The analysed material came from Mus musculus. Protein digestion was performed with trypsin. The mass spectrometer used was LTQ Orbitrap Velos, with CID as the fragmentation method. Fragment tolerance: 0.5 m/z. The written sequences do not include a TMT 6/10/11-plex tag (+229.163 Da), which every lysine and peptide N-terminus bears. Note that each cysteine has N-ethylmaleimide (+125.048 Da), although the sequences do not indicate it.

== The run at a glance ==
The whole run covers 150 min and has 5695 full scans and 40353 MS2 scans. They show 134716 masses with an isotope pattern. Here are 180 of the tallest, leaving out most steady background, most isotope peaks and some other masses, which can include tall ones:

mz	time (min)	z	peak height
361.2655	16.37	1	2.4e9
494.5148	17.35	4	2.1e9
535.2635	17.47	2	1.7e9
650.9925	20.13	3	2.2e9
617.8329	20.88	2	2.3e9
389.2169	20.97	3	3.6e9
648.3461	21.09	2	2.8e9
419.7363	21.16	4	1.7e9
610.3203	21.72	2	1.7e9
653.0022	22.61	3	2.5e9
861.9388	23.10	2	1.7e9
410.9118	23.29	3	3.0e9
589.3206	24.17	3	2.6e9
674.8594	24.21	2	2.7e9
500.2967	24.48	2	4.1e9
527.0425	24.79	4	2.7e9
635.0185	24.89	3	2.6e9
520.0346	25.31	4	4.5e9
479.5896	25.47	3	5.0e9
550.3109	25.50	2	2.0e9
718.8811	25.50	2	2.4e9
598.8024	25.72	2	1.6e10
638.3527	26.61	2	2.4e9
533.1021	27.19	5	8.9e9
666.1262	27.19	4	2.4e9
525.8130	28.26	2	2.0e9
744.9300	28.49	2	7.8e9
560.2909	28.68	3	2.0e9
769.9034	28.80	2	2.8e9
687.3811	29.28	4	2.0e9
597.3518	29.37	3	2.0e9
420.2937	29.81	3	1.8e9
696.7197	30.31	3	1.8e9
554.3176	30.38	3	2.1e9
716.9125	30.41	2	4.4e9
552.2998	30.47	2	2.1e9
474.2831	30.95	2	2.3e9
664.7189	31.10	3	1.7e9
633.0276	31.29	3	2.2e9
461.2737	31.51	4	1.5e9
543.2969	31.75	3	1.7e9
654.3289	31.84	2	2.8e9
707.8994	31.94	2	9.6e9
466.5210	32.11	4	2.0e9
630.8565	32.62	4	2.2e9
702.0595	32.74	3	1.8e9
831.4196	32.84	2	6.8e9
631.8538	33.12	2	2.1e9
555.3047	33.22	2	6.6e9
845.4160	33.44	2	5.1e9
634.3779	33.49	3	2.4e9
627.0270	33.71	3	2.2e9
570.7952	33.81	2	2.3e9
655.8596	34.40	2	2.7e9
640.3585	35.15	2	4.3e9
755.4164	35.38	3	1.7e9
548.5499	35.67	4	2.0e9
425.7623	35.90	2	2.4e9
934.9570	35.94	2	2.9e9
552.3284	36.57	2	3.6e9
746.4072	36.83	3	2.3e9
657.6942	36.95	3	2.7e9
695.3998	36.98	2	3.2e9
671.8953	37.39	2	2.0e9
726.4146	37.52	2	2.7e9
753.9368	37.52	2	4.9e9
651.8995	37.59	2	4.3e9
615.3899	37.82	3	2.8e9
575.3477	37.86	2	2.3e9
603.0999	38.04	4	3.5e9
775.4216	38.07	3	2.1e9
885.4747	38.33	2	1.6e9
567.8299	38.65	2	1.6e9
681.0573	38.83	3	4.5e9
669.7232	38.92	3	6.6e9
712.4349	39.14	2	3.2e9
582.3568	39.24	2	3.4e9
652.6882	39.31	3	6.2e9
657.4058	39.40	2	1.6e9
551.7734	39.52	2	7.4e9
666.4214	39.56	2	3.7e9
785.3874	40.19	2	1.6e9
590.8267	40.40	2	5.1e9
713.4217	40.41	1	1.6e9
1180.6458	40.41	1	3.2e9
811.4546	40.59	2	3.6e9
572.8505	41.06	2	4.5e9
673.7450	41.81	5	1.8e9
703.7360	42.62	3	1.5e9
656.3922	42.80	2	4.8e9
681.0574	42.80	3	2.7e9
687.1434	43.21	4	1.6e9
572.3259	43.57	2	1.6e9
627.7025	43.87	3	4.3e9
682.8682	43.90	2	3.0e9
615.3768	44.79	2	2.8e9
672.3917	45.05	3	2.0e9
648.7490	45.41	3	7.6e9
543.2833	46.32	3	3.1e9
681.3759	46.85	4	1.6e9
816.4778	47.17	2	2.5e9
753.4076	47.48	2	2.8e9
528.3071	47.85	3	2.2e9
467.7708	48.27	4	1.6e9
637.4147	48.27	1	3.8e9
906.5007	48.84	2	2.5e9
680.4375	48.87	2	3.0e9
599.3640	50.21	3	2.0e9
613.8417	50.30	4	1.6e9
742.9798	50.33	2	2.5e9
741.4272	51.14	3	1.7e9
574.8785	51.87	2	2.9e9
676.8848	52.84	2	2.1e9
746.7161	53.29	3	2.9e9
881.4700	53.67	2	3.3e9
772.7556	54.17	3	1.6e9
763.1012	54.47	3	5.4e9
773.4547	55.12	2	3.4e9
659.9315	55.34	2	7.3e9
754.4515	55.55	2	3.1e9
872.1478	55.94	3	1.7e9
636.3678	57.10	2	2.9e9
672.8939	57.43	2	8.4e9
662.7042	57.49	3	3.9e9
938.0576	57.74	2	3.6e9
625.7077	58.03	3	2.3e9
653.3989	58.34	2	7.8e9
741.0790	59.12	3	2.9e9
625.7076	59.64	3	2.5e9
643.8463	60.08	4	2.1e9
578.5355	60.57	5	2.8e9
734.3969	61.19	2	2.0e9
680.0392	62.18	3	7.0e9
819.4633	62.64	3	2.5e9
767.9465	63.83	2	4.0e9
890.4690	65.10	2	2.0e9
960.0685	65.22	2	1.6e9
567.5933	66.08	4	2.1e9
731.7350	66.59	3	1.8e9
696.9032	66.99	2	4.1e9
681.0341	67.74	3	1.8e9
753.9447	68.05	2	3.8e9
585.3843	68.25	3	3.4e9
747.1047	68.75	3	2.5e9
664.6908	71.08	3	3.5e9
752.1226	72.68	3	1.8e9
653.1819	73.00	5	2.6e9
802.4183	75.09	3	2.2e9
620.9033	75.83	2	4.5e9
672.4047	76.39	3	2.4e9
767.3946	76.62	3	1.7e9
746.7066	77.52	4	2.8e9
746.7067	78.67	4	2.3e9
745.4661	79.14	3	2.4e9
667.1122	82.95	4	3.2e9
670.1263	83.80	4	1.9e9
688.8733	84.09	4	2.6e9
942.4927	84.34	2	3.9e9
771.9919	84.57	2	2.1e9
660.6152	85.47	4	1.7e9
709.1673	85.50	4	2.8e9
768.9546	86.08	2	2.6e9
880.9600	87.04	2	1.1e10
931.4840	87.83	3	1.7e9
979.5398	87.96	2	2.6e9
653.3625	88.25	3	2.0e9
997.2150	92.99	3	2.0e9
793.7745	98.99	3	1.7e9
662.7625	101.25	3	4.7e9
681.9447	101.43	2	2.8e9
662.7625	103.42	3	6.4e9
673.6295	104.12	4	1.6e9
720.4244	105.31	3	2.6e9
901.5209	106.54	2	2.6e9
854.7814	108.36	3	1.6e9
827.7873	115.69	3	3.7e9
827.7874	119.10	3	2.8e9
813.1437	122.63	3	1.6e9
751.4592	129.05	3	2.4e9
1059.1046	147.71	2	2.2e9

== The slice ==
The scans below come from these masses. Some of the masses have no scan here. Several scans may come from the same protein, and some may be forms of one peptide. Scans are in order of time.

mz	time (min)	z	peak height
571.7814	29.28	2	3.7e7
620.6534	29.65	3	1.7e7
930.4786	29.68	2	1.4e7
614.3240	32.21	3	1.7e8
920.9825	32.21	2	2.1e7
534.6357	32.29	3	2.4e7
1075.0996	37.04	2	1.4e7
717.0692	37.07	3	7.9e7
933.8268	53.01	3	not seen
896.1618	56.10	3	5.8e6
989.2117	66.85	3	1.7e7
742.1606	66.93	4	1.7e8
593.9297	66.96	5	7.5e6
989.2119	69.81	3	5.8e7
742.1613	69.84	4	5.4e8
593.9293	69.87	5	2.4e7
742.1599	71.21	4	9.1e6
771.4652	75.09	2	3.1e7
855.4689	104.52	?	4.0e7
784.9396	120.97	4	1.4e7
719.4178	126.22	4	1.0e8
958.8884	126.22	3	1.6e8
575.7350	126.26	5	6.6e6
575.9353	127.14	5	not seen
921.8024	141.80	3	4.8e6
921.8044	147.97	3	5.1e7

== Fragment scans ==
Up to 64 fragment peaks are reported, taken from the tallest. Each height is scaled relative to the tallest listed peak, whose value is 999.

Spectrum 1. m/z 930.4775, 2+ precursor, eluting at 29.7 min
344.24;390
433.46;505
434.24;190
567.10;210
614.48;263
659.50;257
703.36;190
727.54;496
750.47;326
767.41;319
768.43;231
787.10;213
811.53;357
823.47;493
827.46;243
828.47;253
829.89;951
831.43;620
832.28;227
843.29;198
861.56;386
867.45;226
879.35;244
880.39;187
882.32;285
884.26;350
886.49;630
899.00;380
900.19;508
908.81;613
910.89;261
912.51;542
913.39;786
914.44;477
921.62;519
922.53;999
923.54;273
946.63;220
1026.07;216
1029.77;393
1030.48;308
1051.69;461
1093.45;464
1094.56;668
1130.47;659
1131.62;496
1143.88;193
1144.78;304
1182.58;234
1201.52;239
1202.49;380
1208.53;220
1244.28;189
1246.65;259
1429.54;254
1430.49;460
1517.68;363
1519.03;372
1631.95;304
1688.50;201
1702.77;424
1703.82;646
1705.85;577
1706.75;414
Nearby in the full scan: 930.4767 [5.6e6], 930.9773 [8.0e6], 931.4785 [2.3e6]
First choice: NSCATVYNGYGK, very strong
Peak identities:
344.24;390 b1
433.46;505 y2
434.24;190 ?
567.10;210 ?
614.48;263 ?
659.50;257 b3
703.36;190 ?
727.54;496 ?
750.47;326 ?
767.41;319 y5
768.43;231 ?
787.10;213 ?
811.53;357 ?
823.47;493 ?
827.46;243 ?
828.47;253 ?
829.89;951 ?
831.43;620 b5
832.28;227 b5 isotope
843.29;198 ?
861.56;386 ?
867.45;226 ?
879.35;244 ?
880.39;187 ?
882.32;285 ?
884.26;350 ?
886.49;630 ?
899.00;380 ?
900.19;508 ?
908.81;613 ?
910.89;261 ?
912.51;542 ?
913.39;786 ?
914.44;477 ?
921.62;519 precursor-H2O++
922.53;999 ?
923.54;273 ?
946.63;220 ?
1026.07;216 ?
1029.77;393 y7
1030.48;308 ?
1051.69;461 ?
1093.45;464 b7
1094.56;668 ?
1130.47;659 y8
1131.62;496 y8 isotope
1143.88;193 ?
1144.78;304 ?
1182.58;234 ?
1201.52;239 y9
1202.49;380 ?
1208.53;220 ?
1244.28;189 ?
1246.65;259 b9-H2O
1429.54;254 y10
1430.49;460 ?
1517.68;363 ?
1519.03;372 ?
1631.95;304 ?
1688.50;201 ?
1702.77;424 ?
1703.82;646 ?
1705.85;577 ?
1706.75;414 ?

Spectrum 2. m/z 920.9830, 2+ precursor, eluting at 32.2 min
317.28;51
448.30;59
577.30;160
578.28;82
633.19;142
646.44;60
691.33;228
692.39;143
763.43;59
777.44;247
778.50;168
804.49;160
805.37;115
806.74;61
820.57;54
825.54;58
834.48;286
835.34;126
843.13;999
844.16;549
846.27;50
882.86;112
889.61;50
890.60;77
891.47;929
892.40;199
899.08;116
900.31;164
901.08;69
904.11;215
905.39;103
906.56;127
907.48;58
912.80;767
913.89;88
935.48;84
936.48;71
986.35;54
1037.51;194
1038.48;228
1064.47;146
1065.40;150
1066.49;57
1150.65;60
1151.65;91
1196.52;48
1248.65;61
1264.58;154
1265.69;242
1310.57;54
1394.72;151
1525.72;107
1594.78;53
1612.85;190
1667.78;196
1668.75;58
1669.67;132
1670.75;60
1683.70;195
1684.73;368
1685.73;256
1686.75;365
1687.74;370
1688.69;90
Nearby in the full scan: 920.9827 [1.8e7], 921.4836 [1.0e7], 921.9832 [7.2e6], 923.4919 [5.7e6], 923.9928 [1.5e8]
First choice: SMENIMEMNKR, very strong
Peak identities:
317.28;51 b1
448.30;59 b2
577.30;160 b3
578.28;82 b3 isotope
633.19;142 ?
646.44;60 y3
691.33;228 b4
692.39;143 ?
763.43;59 ?
777.44;247 y4
778.50;168 ?
804.49;160 b5
805.37;115 ?
806.74;61 ?
820.57;54 ?
825.54;58 ?
834.48;286 ?
835.34;126 ?
843.13;999 ?
844.16;549 ?
846.27;50 ?
882.86;112 ?
889.61;50 y5-NH3
890.60;77 ?
891.47;929 ?
892.40;199 ?
899.08;116 ?
900.31;164 ?
901.08;69 ?
904.11;215 ?
905.39;103 ?
906.56;127 y5
907.48;58 ?
912.80;767 precursor-NH3++
913.89;88 ?
935.48;84 b6
936.48;71 ?
986.35;54 ?
1037.51;194 y6
1038.48;228 ?
1064.47;146 b7
1065.40;150 ?
1066.49;57 ?
1150.65;60 y7
1151.65;91 ?
1196.52;48 ?
1248.65;61 ?
1264.58;154 y8
1265.69;242 ?
1310.57;54 ?
1394.72;151 ?
1525.72;107 ?
1594.78;53 ?
1612.85;190 ?
1667.78;196 ?
1668.75;58 ?
1669.67;132 ?
1670.75;60 ?
1683.70;195 ?
1684.73;368 ?
1685.73;256 ?
1686.75;365 ?
1687.74;370 ?
1688.69;90 ?

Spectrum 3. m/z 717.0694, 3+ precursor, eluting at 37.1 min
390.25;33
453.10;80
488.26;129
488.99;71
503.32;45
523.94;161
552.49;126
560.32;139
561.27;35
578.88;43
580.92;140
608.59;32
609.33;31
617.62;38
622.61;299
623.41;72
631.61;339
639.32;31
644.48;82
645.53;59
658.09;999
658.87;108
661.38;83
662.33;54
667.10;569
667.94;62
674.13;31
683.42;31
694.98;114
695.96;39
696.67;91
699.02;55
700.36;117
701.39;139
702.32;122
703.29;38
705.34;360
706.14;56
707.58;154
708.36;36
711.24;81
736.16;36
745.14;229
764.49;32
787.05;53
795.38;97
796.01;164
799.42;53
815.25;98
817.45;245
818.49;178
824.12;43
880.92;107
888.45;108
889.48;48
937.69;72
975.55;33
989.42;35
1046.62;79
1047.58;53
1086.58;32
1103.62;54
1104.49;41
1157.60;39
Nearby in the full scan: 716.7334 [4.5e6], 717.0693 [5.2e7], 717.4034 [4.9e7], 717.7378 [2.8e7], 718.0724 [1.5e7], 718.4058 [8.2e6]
First choice: RIYELAAGGTAVGTGLNTR, very strong
Peak identities:
390.25;33 y3
453.10;80 b5++
488.26;129 b6++
488.99;71 ?
503.32;45 y4
523.94;161 y11++ or b7++
552.49;126 y12++ or b8++
560.32;139 y5
561.27;35 y5 isotope
578.88;43 ?
580.92;140 b9++
608.59;32 ?
609.33;31 ?
617.62;38 ?
622.61;299 ?
623.41;72 ?
631.61;339 b10++
639.32;31 ?
644.48;82 ?
645.53;59 ?
658.09;999 b11-H2O++
658.87;108 ?
661.38;83 y6
662.33;54 ?
667.10;569 b11++
667.94;62 ?
674.13;31 ?
683.42;31 ?
694.98;114 ?
695.96;39 ?
696.67;91 ?
699.02;55 ?
700.36;117 y7-H2O
701.39;139 y7-NH3
702.32;122 ?
703.29;38 ?
705.34;360 ?
706.14;56 ?
707.58;154 b12-H2O++
708.36;36 ?
711.24;81 precursor-H2O+++
736.16;36 ?
745.14;229 b13++
764.49;32 ?
787.05;53 ?
795.38;97 b14++
796.01;164 ?
799.42;53 y8-H2O
815.25;98 ?
817.45;245 y8
818.49;178 ?
824.12;43 b15++
880.92;107 b16++
888.45;108 y9
889.48;48 y9 isotope
937.69;72 b17++
975.55;33 b6
989.42;35 y10
1046.62;79 ?
1047.58;53 ?
1086.58;32 ?
1103.62;54 ?
1104.49;41 ?
1157.60;39 ?

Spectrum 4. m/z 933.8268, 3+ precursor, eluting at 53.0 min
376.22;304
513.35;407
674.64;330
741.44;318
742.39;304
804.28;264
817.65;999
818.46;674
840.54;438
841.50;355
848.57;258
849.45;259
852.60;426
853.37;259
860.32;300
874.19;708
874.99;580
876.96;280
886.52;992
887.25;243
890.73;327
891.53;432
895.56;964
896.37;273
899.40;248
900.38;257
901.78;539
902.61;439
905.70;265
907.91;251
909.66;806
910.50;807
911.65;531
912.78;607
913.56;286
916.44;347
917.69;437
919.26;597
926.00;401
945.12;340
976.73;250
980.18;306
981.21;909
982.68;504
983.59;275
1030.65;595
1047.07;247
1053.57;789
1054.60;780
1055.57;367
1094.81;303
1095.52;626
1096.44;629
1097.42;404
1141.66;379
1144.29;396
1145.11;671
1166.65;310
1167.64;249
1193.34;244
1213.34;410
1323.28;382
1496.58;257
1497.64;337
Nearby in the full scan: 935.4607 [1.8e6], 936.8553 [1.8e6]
First choice: SQSSNDTFPTAMHIAAAVEVHK, very strong
Peak identities:
376.22;304 y1
513.35;407 y2
674.64;330 ?
741.44;318 y4
742.39;304 ?
804.28;264 y13++
817.65;999 b13++
818.46;674 ?
840.54;438 y5
841.50;355 ?
848.57;258 b6
849.45;259 ?
852.60;426 y14++
853.37;259 ?
860.32;300 ?
874.19;708 b14++
874.99;580 ?
876.96;280 ?
886.52;992 ?
887.25;243 ?
890.73;327 ?
891.53;432 ?
895.56;964 ?
896.37;273 ?
899.40;248 ?
900.38;257 b15-H2O++
901.78;539 ?
902.61;439 ?
905.70;265 ?
907.91;251 ?
909.66;806 b15++
910.50;807 ?
911.65;531 ?
912.78;607 ?
913.56;286 ?
916.44;347 ?
917.69;437 ?
919.26;597 ?
926.00;401 y15++
945.12;340 b16++
976.73;250 y16++
980.18;306 ?
981.21;909 ?
982.68;504 y7
983.59;275 y7 isotope
1030.65;595 ?
1047.07;247 ?
1053.57;789 y8
1054.60;780 ?
1055.57;367 ?
1094.81;303 b19++
1095.52;626 ?
1096.44;629 b8
1097.42;404 b8 isotope
1141.66;379 ?
1144.29;396 b20++
1145.11;671 ?
1166.65;310 y9
1167.64;249 y9 isotope
1193.34;244 ?
1213.34;410 ?
1323.28;382 ?
1496.58;257 b12
1497.64;337 ?

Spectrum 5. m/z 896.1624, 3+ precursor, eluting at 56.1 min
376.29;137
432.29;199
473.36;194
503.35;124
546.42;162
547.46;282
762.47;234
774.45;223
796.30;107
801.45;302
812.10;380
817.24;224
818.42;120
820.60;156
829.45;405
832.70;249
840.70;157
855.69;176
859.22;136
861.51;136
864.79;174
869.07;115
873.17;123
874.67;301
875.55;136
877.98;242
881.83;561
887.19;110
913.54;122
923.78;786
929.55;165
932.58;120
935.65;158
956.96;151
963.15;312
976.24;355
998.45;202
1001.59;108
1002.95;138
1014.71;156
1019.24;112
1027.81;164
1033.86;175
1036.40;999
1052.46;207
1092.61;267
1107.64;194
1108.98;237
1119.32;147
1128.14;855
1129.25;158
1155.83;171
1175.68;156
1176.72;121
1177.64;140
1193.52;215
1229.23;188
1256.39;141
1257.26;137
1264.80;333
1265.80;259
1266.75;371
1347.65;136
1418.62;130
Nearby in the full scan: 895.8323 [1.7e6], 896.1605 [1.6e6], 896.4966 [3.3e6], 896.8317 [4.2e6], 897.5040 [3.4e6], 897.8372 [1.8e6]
First choice: AMPSNSPVAALAATGKEEGLSAR, very strong
Peak identities:
376.29;137 ?
432.29;199 b2
473.36;194 ?
503.35;124 y5
546.42;162 ?
547.46;282 ?
762.47;234 ?
774.45;223 ?
796.30;107 y22+++
801.45;302 ?
812.10;380 ?
817.24;224 b6
818.42;120 b6 isotope
820.60;156 ?
829.45;405 ?
832.70;249 ?
840.70;157 ?
855.69;176 ?
859.22;136 ?
861.51;136 ?
864.79;174 ?
869.07;115 ?
873.17;123 ?
874.67;301 ?
875.55;136 ?
877.98;242 ?
881.83;561 ?
887.19;110 y16++
913.54;122 ?
923.78;786 ?
929.55;165 ?
932.58;120 ?
935.65;158 y17++
956.96;151 ?
963.15;312 ?
976.24;355 ?
998.45;202 ?
1001.59;108 ?
1002.95;138 ?
1014.71;156 ?
1019.24;112 b17-H2O++
1027.81;164 ?
1033.86;175 ?
1036.40;999 y19++
1052.46;207 ?
1092.61;267 b18++
1107.64;194 ?
1108.98;237 ?
1119.32;147 ?
1128.14;855 y21++
1129.25;158 ?
1155.83;171 ?
1175.68;156 y9
1176.72;121 y9 isotope
1177.64;140 b20++
1193.52;215 y22++
1229.23;188 ?
1256.39;141 ?
1257.26;137 ?
1264.80;333 ?
1265.80;259 ?
1266.75;371 ?
1347.65;136 y11
1418.62;130 y12

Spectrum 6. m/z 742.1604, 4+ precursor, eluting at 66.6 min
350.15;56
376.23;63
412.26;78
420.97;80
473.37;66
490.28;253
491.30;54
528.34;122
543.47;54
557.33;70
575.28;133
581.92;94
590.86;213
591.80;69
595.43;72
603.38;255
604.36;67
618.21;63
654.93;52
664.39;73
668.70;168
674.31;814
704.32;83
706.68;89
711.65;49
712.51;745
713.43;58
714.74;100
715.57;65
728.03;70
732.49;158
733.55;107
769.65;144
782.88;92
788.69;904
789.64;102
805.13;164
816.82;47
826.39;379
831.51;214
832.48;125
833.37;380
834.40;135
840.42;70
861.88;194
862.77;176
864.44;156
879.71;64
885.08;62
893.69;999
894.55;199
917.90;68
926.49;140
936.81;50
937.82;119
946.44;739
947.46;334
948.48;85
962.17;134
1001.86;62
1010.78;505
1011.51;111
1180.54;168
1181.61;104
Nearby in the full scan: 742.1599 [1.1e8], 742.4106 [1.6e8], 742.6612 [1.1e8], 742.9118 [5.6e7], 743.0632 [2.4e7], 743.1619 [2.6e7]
First choice: CVFELPAENAKPHDVEINK, very strong
Peak identities:
350.15;56 ?
376.23;63 y1
412.26;78 ?
420.97;80 ?
473.37;66 ?
490.28;253 y2
491.30;54 y2 isotope
528.34;122 ?
543.47;54 ?
557.33;70 b2
575.28;133 y11+++
581.92;94 ?
590.86;213 y8++
591.80;69 ?
595.43;72 ?
603.38;255 y3
604.36;67 y3 isotope
618.21;63 ?
654.93;52 ?
664.39;73 ?
668.70;168 ?
674.31;814 y14+++ or b13+++
704.32;83 b3
706.68;89 ?
711.65;49 ?
712.51;745 b14+++
713.43;58 ?
714.74;100 b10++
715.57;65 ?
728.03;70 ?
732.49;158 y4
733.55;107 ?
769.65;144 y9++
782.88;92 ?
788.69;904 b16+++
789.64;102 ?
805.13;164 y10++
816.82;47 ?
826.39;379 b17+++
831.51;214 y5
832.48;125 y5 isotope
833.37;380 b4
834.40;135 b4 isotope
840.42;70 ?
861.88;194 y11++
862.77;176 ?
864.44;156 ?
879.71;64 ?
885.08;62 ?
893.69;999 b11++
894.55;199 ?
917.90;68 ?
926.49;140 y12++
936.81;50 ?
937.82;119 ?
946.44;739 b5 or y6
947.46;334 ?
948.48;85 ?
962.17;134 y13++
1001.86;62 ?
1010.78;505 y14++ or b13++
1011.51;111 ?
1180.54;168 y8
1181.61;104 y8 isotope

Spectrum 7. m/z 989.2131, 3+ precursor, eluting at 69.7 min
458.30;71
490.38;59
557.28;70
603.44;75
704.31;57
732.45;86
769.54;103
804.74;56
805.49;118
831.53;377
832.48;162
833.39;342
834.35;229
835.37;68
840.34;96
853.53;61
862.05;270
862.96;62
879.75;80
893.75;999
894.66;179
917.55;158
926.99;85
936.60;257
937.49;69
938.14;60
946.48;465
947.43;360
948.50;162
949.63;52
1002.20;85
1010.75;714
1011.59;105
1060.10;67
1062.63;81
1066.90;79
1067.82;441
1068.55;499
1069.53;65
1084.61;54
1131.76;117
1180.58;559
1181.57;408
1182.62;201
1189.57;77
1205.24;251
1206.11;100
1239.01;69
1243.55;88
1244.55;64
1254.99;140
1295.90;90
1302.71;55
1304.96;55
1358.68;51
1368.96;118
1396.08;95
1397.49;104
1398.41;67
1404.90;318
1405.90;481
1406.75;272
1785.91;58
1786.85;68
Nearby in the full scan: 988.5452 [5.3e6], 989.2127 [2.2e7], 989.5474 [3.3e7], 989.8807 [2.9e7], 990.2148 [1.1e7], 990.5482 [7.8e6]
Same neutral mass as scan 6, at another charge, but 3 min later. The peaks in common include that scan's y2, y3, y4, y5, y8, y9++, y11++ and y12++.
First choice: CVFELPAENAKPHDVEINK, very strong
Peak identities:
458.30;71 b1
490.38;59 y2
557.28;70 b2
603.44;75 y3
704.31;57 b3
732.45;86 y4
769.54;103 y9++
804.74;56 ?
805.49;118 ?
831.53;377 y5
832.48;162 y5 isotope
833.39;342 b4
834.35;229 b4 isotope
835.37;68 ?
840.34;96 ?
853.53;61 ?
862.05;270 y11++
862.96;62 ?
879.75;80 ?
893.75;999 b11++
894.66;179 ?
917.55;158 y12-H2O++
926.99;85 y12++
936.60;257 ?
937.49;69 ?
938.14;60 ?
946.48;465 y6 or b5
947.43;360 ?
948.50;162 ?
949.63;52 ?
1002.20;85 ?
1010.75;714 y14++ or b13++
1011.59;105 ?
1060.10;67 ?
1062.63;81 ?
1066.90;79 ?
1067.82;441 ?
1068.55;499 b14++
1069.53;65 ?
1084.61;54 ?
1131.76;117 y16++
1180.58;559 y8
1181.57;408 y8 isotope
1182.62;201 ?
1189.57;77 ?
1205.24;251 y17++
1206.11;100 ?
1239.01;69 ?
1243.55;88 b8
1244.55;64 b8 isotope
1254.99;140 y18++
1295.90;90 b18++
1302.71;55 ?
1304.96;55 ?
1358.68;51 ?
1368.96;118 ?
1396.08;95 ?
1397.49;104 ?
1398.41;67 ?
1404.90;318 ?
1405.90;481 ?
1406.75;272 ?
1785.91;58 b11
1786.85;68 b11 isotope

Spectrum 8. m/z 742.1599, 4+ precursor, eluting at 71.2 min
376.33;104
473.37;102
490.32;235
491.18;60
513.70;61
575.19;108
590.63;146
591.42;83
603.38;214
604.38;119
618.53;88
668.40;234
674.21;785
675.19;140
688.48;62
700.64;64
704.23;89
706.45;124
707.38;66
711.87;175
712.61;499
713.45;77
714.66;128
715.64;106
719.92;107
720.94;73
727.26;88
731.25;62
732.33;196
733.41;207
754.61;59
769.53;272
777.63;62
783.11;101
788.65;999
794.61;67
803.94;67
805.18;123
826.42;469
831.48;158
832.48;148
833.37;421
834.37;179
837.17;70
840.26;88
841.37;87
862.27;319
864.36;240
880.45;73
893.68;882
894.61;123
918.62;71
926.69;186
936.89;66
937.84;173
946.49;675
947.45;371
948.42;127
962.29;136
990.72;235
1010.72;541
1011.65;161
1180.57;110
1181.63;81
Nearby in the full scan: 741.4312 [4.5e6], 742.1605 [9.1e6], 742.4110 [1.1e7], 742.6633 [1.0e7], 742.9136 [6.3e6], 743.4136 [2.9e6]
Same precursor as scan 6, but 5 min later. The peaks in common include scan 6's y5, y8, y9++, y10++, y11++, y11+++, y12++ and y13++.
First choice: CVFELPAENAKPHDVEINK, very strong
Peak identities:
376.33;104 y1
473.37;102 ?
490.32;235 y2
491.18;60 y2 isotope
513.70;61 ?
575.19;108 y11+++
590.63;146 ?
591.42;83 ?
603.38;214 y3
604.38;119 ?
618.53;88 ?
668.40;234 ?
674.21;785 y14+++ or b13+++
675.19;140 ?
688.48;62 ?
700.64;64 ?
704.23;89 b3
706.45;124 ?
707.38;66 ?
711.87;175 ?
712.61;499 b14+++
713.45;77 ?
714.66;128 ?
715.64;106 ?
719.92;107 ?
720.94;73 ?
727.26;88 ?
731.25;62 ?
732.33;196 y4
733.41;207 ?
754.61;59 ?
769.53;272 y9++
777.63;62 ?
783.11;101 ?
788.65;999 b16+++
794.61;67 ?
803.94;67 y17+++
805.18;123 y10++
826.42;469 b17+++
831.48;158 y5
832.48;148 ?
833.37;421 b4
834.37;179 b4 isotope
837.17;70 ?
840.26;88 ?
841.37;87 ?
862.27;319 y11++
864.36;240 b18+++
880.45;73 ?
893.68;882 b11++
894.61;123 ?
918.62;71 ?
926.69;186 y12++
936.89;66 ?
937.84;173 ?
946.49;675 y6 or b5
947.45;371 ?
948.42;127 ?
962.29;136 y13++
990.72;235 ?
1010.72;541 y14++ or b13++
1011.65;161 ?
1180.57;110 y8
1181.63;81 y8 isotope

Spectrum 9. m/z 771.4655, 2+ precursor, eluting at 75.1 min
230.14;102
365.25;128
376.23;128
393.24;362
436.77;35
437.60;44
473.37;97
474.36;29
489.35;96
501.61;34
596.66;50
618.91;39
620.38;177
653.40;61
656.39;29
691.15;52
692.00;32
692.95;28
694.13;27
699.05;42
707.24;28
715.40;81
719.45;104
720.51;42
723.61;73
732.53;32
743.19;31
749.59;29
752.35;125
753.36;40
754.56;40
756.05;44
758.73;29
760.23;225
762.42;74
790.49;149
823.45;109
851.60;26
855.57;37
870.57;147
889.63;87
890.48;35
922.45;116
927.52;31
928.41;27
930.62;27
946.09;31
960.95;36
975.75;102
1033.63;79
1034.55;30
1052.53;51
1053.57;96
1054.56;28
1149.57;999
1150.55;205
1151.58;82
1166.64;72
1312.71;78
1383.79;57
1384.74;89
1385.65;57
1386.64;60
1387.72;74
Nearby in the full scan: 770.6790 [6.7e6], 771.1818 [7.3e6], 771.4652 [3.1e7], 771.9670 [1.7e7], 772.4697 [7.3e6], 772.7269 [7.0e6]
First choice: YPYVAVMLK, very strong
Peak identities:
230.14;102 ?
365.25;128 a1
376.23;128 y1
393.24;362 b1
436.77;35 ?
437.60;44 ?
473.37;97 ?
474.36;29 ?
489.35;96 y2
501.61;34 ?
596.66;50 ?
618.91;39 ?
620.38;177 y3
653.40;61 b3
656.39;29 ?
691.15;52 ?
692.00;32 ?
692.95;28 ?
694.13;27 ?
699.05;42 ?
707.24;28 ?
715.40;81 ?
719.45;104 y4
720.51;42 y4 isotope
723.61;73 ?
732.53;32 ?
743.19;31 ?
749.59;29 ?
752.35;125 b4
753.36;40 b4 isotope
754.56;40 ?
756.05;44 ?
758.73;29 ?
760.23;225 ?
762.42;74 precursor-H2O++
790.49;149 y5
823.45;109 b5
851.60;26 ?
855.57;37 ?
870.57;147 ?
889.63;87 y6
890.48;35 y6 isotope
922.45;116 b6
927.52;31 ?
928.41;27 ?
930.62;27 ?
946.09;31 ?
960.95;36 ?
975.75;102 ?
1033.63;79 ?
1034.55;30 ?
1052.53;51 y7
1053.57;96 b7
1054.56;28 b7 isotope
1149.57;999 y8
1150.55;205 y8 isotope
1151.58;82 ?
1166.64;72 b8
1312.71;78 ?
1383.79;57 ?
1384.74;89 ?
1385.65;57 ?
1386.64;60 ?
1387.72;74 ?

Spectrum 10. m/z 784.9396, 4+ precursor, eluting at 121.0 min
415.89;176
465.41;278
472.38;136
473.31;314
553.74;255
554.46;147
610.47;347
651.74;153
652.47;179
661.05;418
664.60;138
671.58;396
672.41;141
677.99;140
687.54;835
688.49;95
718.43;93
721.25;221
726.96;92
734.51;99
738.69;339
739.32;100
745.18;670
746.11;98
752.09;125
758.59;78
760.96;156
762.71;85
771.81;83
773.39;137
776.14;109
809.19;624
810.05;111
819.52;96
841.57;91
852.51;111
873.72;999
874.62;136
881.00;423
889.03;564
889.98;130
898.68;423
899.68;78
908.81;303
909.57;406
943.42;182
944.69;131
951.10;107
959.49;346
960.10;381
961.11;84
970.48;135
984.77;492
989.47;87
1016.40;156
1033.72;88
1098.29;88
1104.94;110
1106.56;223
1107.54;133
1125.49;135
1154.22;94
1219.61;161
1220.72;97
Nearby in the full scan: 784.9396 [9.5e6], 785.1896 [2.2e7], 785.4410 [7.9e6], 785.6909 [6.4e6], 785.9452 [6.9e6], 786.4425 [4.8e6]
First choice: ETAIELGYLTAEQFD(-18.01)EWVKPK, weak; else ETAIELGYLTAEQFDE(-18.01)WVKPK, very weak
The site of the modification is ambiguous.
Peak identities, taking the likeliest candidate:
415.89;176 y3++
465.41;278 y4++
472.38;136 ?
473.31;314 y2
553.74;255 ?
554.46;147 ?
610.47;347 ?
651.74;153 ?
652.47;179 ?
661.05;418 b10++
664.60;138 ?
671.58;396 y7++
672.41;141 ?
677.99;140 y13+++
687.54;835 b11-H2O++
688.49;95 ?
718.43;93 ?
721.25;221 ?
726.96;92 ?
734.51;99 ?
738.69;339 ?
739.32;100 ?
745.18;670 y8++ or y15-H2O+++
746.11;98 ?
752.09;125 b12-H2O++
758.59;78 ?
760.96;156 b12++
762.71;85 ?
771.81;83 ?
773.39;137 b5
776.14;109 ?
809.19;624 y9++
810.05;111 ?
819.52;96 ?
841.57;91 ?
852.51;111 ?
873.72;999 y10++
874.62;136 ?
881.00;423 ?
889.03;564 ?
889.98;130 ?
898.68;423 b14++
899.68;78 ?
908.81;303 y11++
909.57;406 ?
943.42;182 b7
944.69;131 ?
951.10;107 ?
959.49;346 y12++
960.10;381 ?
961.11;84 ?
970.48;135 ?
984.77;492 ?
989.47;87 ?
1016.40;156 y13++
1033.72;88 ?
1098.29;88 ?
1104.94;110 ?
1106.56;223 b8
1107.54;133 b8 isotope
1125.49;135 ?
1154.22;94 b18++
1219.61;161 b9
1220.72;97 b9 isotope

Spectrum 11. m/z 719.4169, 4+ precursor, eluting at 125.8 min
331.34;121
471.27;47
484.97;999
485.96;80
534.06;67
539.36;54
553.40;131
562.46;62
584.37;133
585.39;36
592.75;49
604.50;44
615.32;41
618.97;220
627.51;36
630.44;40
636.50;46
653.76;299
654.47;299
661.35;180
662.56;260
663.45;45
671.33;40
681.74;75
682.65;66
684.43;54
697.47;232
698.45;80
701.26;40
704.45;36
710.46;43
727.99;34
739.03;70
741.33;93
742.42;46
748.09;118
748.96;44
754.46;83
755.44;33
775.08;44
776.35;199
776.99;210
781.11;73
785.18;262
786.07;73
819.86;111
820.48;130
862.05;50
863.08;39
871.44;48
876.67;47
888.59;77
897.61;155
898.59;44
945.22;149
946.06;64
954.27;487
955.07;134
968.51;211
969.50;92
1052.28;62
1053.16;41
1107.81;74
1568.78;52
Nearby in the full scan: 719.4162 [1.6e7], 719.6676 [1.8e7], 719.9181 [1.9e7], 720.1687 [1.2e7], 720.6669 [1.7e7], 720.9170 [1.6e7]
First choice: QILLGPNTGLSGGMPGALPPLPGKM, very strong
Peak identities:
331.34;121 y4++
471.27;47 b2
484.97;999 y7++
485.96;80 ?
534.06;67 ?
539.36;54 ?
553.40;131 ?
562.46;62 ?
584.37;133 b3
585.39;36 b3 isotope
592.75;49 ?
604.50;44 ?
615.32;41 ?
618.97;220 b10++
627.51;36 ?
630.44;40 ?
636.50;46 ?
653.76;299 ?
654.47;299 ?
661.35;180 y4
662.56;260 b11++
663.45;45 ?
671.33;40 ?
681.74;75 ?
682.65;66 ?
684.43;54 ?
697.47;232 b4
698.45;80 b4 isotope
701.26;40 ?
704.45;36 ?
710.46;43 ?
727.99;34 ?
739.03;70 ?
741.33;93 ?
742.42;46 ?
748.09;118 y13++
748.96;44 ?
754.46;83 b5
755.44;33 b5 isotope
775.08;44 ?
776.35;199 ?
776.99;210 ?
781.11;73 ?
785.18;262 b14++
786.07;73 ?
819.86;111 y15++
820.48;130 ?
862.05;50 b16++
863.08;39 ?
871.44;48 y6
876.67;47 y16++
888.59;77 b17-H2O++
897.61;155 b17++
898.59;44 ?
945.22;149 b18-H2O++
946.06;64 ?
954.27;487 b18++
955.07;134 ?
968.51;211 y7
969.50;92 y7 isotope
1052.28;62 ?
1053.16;41 ?
1107.81;74 b21++
1568.78;52 b14

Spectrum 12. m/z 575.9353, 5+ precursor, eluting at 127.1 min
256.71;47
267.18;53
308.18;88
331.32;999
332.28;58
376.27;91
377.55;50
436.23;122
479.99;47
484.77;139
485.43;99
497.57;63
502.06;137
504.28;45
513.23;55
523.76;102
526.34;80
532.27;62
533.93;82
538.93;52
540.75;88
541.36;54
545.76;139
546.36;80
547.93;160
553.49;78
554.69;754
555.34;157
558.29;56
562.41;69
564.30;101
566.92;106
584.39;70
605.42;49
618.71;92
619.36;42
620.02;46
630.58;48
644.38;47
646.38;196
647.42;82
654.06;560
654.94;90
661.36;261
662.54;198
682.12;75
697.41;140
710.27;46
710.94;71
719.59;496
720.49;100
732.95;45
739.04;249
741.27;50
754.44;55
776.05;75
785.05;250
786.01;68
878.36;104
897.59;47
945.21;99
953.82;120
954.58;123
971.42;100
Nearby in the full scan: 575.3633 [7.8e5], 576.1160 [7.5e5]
First choice: QILLGPNTGLSGGMPGALPPLPGKM via the M+1 peak, very strong
Peak identities:
256.71;47 ?
267.18;53 ?
308.18;88 ?
331.32;999 y4++
332.28;58 ?
376.27;91 ?
377.55;50 ?
436.23;122 y6++
479.99;47 ?
484.77;139 y7++
485.43;99 ?
497.57;63 ?
502.06;137 ?
504.28;45 ?
513.23;55 ?
523.76;102 ?
526.34;80 ?
532.27;62 ?
533.93;82 ?
538.93;52 ?
540.75;88 ?
541.36;54 y8++
545.76;139 ?
546.36;80 y3-H2O
547.93;160 ?
553.49;78 ?
554.69;754 ?
555.34;157 ?
558.29;56 ?
562.41;69 ?
564.30;101 y3
566.92;106 ?
584.39;70 b3
605.42;49 y10++
618.71;92 ?
619.36;42 ?
620.02;46 ?
630.58;48 ?
644.38;47 y4-NH3
646.38;196 ?
647.42;82 ?
654.06;560 y11++
654.94;90 ?
661.36;261 y4
662.54;198 ?
682.12;75 ?
697.41;140 b4
710.27;46 ?
710.94;71 ?
719.59;496 y12++ or b13++
720.49;100 ?
732.95;45 ?
739.04;249 ?
741.27;50 ?
754.44;55 b5
776.05;75 ?
785.05;250 b14++
786.01;68 ?
878.36;104 ?
897.59;47 b17++
945.21;99 b18-H2O++
953.82;120 ?
954.58;123 ?
971.42;100 ?

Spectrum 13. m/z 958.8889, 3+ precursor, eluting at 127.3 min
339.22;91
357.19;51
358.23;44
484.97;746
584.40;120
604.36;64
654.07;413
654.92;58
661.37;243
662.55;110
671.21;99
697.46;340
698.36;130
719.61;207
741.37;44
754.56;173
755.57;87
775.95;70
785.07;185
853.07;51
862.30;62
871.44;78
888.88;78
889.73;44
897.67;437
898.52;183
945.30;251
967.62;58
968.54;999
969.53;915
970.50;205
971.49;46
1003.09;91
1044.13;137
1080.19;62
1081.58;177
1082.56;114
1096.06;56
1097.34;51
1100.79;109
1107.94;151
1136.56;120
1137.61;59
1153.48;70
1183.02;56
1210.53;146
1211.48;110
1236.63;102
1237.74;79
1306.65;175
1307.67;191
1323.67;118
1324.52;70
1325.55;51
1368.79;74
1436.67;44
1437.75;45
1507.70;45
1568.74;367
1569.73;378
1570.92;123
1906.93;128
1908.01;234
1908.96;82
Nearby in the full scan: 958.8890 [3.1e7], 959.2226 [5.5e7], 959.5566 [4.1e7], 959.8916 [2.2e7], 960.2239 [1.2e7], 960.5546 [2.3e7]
The same neutral mass as scan 11, at another charge, but 2 min later. The peaks in common include scan 11's b14++, b16++, b17++, b21++, y4, y6, y7 and y7++.
First choice: QILLGPNTGLSGGMPGALPPLPGKM, very strong
Peak identities:
339.22;91 ?
357.19;51 ?
358.23;44 ?
484.97;746 y7++
584.40;120 b3
604.36;64 ?
654.07;413 y11++
654.92;58 ?
661.37;243 y4
662.55;110 y4 isotope
671.21;99 ?
697.46;340 b4
698.36;130 b4 isotope
719.61;207 b13++ or y12++
741.37;44 ?
754.56;173 b5
755.57;87 b5 isotope
775.95;70 b14-H2O++
785.07;185 b14++
853.07;51 b16-H2O++
862.30;62 b16++
871.44;78 y6
888.88;78 ?
889.73;44 ?
897.67;437 b17++
898.52;183 ?
945.30;251 b18-H2O++
967.62;58 ?
968.54;999 y7
969.53;915 ?
970.50;205 ?
971.49;46 ?
1003.09;91 ?
1044.13;137 ?
1080.19;62 ?
1081.58;177 y8
1082.56;114 y8 isotope
1096.06;56 ?
1097.34;51 ?
1100.79;109 ?
1107.94;151 b21++
1136.56;120 ?
1137.61;59 ?
1153.48;70 ?
1183.02;56 ?
1210.53;146 ?
1211.48;110 ?
1236.63;102 b10
1237.74;79 b10 isotope
1306.65;175 y11
1307.67;191 ?
1323.67;118 b11
1324.52;70 b11 isotope
1325.55;51 ?
1368.79;74 ?
1436.67;44 ?
1437.75;45 ?
1507.70;45 ?
1568.74;367 b14
1569.73;378 b14 isotope
1570.92;123 ?
1906.93;128 b18
1908.01;234 ?
1908.96;82 ?

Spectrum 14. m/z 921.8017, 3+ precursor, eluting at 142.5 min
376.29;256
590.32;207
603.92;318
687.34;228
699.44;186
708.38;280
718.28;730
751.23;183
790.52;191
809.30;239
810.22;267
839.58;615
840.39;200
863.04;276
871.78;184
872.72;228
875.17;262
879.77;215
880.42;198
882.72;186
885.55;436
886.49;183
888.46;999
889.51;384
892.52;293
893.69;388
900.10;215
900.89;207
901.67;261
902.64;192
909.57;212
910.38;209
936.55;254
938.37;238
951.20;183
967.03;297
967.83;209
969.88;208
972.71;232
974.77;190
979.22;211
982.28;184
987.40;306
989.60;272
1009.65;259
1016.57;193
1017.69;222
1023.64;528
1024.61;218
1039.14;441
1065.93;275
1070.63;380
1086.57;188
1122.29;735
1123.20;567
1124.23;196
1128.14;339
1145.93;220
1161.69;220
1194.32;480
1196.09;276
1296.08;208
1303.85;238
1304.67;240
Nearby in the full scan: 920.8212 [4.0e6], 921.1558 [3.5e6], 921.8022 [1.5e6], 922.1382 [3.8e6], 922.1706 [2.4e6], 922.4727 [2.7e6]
First choice: LLGDASVSFTDNCVVGIQANTER, strong
Peak identities:
376.29;256 ?
590.32;207 y5
603.92;318 ?
687.34;228 ?
699.44;186 b5
708.38;280 ?
718.28;730 y6
751.23;183 ?
790.52;191 ?
809.30;239 ?
810.22;267 ?
839.58;615 b13++
840.39;200 ?
863.04;276 ?
871.78;184 ?
872.72;228 ?
875.17;262 ?
879.77;215 ?
880.42;198 ?
882.72;186 ?
885.55;436 b7
886.49;183 b7 isotope
888.46;999 y8
889.51;384 y8 isotope
892.52;293 ?
893.69;388 ?
900.10;215 ?
900.89;207 ?
901.67;261 ?
902.64;192 ?
909.57;212 ?
910.38;209 ?
936.55;254 ?
938.37;238 b15++
951.20;183 ?
967.03;297 b16++
967.83;209 ?
969.88;208 ?
972.71;232 b8
974.77;190 ?
979.22;211 ?
982.28;184 ?
987.40;306 y9
989.60;272 y17++
1009.65;259 ?
1016.57;193 ?
1017.69;222 ?
1023.64;528 b17++
1024.61;218 ?
1039.14;441 ?
1065.93;275 ?
1070.63;380 ?
1086.57;188 y10
1122.29;735 ?
1123.20;567 ?
1124.23;196 ?
1128.14;339 ?
1145.93;220 ?
1161.69;220 ?
1194.32;480 ?
1196.09;276 ?
1296.08;208 ?
1303.85;238 ?
1304.67;240 ?

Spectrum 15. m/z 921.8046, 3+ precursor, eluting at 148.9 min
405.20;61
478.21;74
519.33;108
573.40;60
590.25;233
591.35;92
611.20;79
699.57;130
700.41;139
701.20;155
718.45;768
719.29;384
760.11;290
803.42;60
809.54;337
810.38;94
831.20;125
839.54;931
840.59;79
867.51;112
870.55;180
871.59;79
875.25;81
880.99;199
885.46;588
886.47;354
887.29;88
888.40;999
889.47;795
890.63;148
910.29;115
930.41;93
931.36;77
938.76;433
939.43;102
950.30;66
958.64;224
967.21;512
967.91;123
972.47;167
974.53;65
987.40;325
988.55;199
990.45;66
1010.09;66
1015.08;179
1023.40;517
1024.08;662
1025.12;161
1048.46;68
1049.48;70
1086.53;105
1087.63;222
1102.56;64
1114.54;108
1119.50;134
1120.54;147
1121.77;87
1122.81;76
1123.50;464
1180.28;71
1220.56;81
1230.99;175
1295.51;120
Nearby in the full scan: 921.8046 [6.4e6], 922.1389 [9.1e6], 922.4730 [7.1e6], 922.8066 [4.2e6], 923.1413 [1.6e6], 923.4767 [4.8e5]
Same precursor as scan 14, but 6 min later. The peaks in common include that scan's b15++, b16++, b17++, y5, y6, y8, y9 and y10.
First choice: LLGDASVSFTDNCVVGIQANTER, very strong
Peak identities:
405.20;61 y3
478.21;74 ?
519.33;108 y4
573.40;60 ?
590.25;233 y5
591.35;92 y5 isotope
611.20;79 ?
699.57;130 ?
700.41;139 ?
701.20;155 ?
718.45;768 y6
719.29;384 y6 isotope
760.11;290 ?
803.42;60 ?
809.54;337 ?
810.38;94 ?
831.20;125 ?
839.54;931 b13++
840.59;79 ?
867.51;112 b7-H2O
870.55;180 ?
871.59;79 ?
875.25;81 ?
880.99;199 ?
885.46;588 b7
886.47;354 b7 isotope
887.29;88 ?
888.40;999 y8
889.47;795 ?
890.63;148 ?
910.29;115 ?
930.41;93 ?
931.36;77 ?
938.76;433 b15++
939.43;102 ?
950.30;66 ?
958.64;224 ?
967.21;512 b16++
967.91;123 ?
972.47;167 b8
974.53;65 ?
987.40;325 y9
988.55;199 y9 isotope
990.45;66 ?
1010.09;66 ?
1015.08;179 ?
1023.40;517 b17++
1024.08;662 ?
1025.12;161 ?
1048.46;68 ?
1049.48;70 ?
1086.53;105 y10
1087.63;222 b18++
1102.56;64 b9-NH3
1114.54;108 ?
1119.50;134 b9
1120.54;147 ?
1121.77;87 ?
1122.81;76 ?
1123.50;464 b19++
1180.28;71 b20++
1220.56;81 b10
1230.99;175 b21++
1295.51;120 b22++

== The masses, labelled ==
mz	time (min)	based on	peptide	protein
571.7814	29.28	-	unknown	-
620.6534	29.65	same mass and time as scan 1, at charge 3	NSCATVYNGYGK	Fndc3b
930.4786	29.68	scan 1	NSCATVYNGYGK	Fndc3b
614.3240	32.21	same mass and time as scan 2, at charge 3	SMENIMEMNKR	Dlg1
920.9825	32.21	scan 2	SMENIMEMNKR	Dlg1
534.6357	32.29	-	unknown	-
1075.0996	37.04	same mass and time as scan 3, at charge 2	RIYELAAGGTAVGTGLNTR	Fh
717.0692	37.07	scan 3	RIYELAAGGTAVGTGLNTR	Fh
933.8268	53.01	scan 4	SQSSNDTFPTAMHIAAAVEVHK	Fh
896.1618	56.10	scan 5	AMPSNSPVAALAATGKEEGLSAR	Vapb
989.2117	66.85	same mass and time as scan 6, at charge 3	CVFELPAENAKPHDVEINK	Vapb
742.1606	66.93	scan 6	CVFELPAENAKPHDVEINK	Vapb
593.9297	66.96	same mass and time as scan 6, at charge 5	CVFELPAENAKPHDVEINK	Vapb
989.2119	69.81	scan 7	CVFELPAENAKPHDVEINK	Vapb
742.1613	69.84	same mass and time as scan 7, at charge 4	CVFELPAENAKPHDVEINK	Vapb
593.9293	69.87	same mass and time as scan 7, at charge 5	CVFELPAENAKPHDVEINK	Vapb
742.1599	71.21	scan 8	CVFELPAENAKPHDVEINK	Vapb
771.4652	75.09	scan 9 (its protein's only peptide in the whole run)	YPYVAVMLK	Commd6 (rests on one peptide)
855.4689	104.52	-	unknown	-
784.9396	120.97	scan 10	ETAIELGYLTAEQFD(-18.01)EWVKPK (site uncertain)	Fh
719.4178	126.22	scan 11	QILLGPNTGLSGGMPGALPPLPGKM	Tomm22
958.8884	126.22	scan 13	QILLGPNTGLSGGMPGALPPLPGKM	Tomm22
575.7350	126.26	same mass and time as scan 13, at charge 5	QILLGPNTGLSGGMPGALPPLPGKM	Tomm22
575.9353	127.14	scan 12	QILLGPNTGLSGGMPGALPPLPGKM via the M+1 peak	Tomm22
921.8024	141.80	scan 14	LLGDASVSFTDNCVVGIQANTER	Fh
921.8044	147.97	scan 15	LLGDASVSFTDNCVVGIQANTER	Fh

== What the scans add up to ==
- Scans 3, 4, 10, 14 and 15: 4 peptides of Fumarate hydratase, mitochondrial (Fh, P97807). These scans cover residues 181-202, 265-283, 419-441 and 481-501 of its 507 residues.
- Scans 5, 6, 7 and 8: 2 peptides of Vesicle-associated membrane protein-associated protein B (Vapb, Q9QY76). These scans cover residues 121-139 and 201-223 of its 243 residues.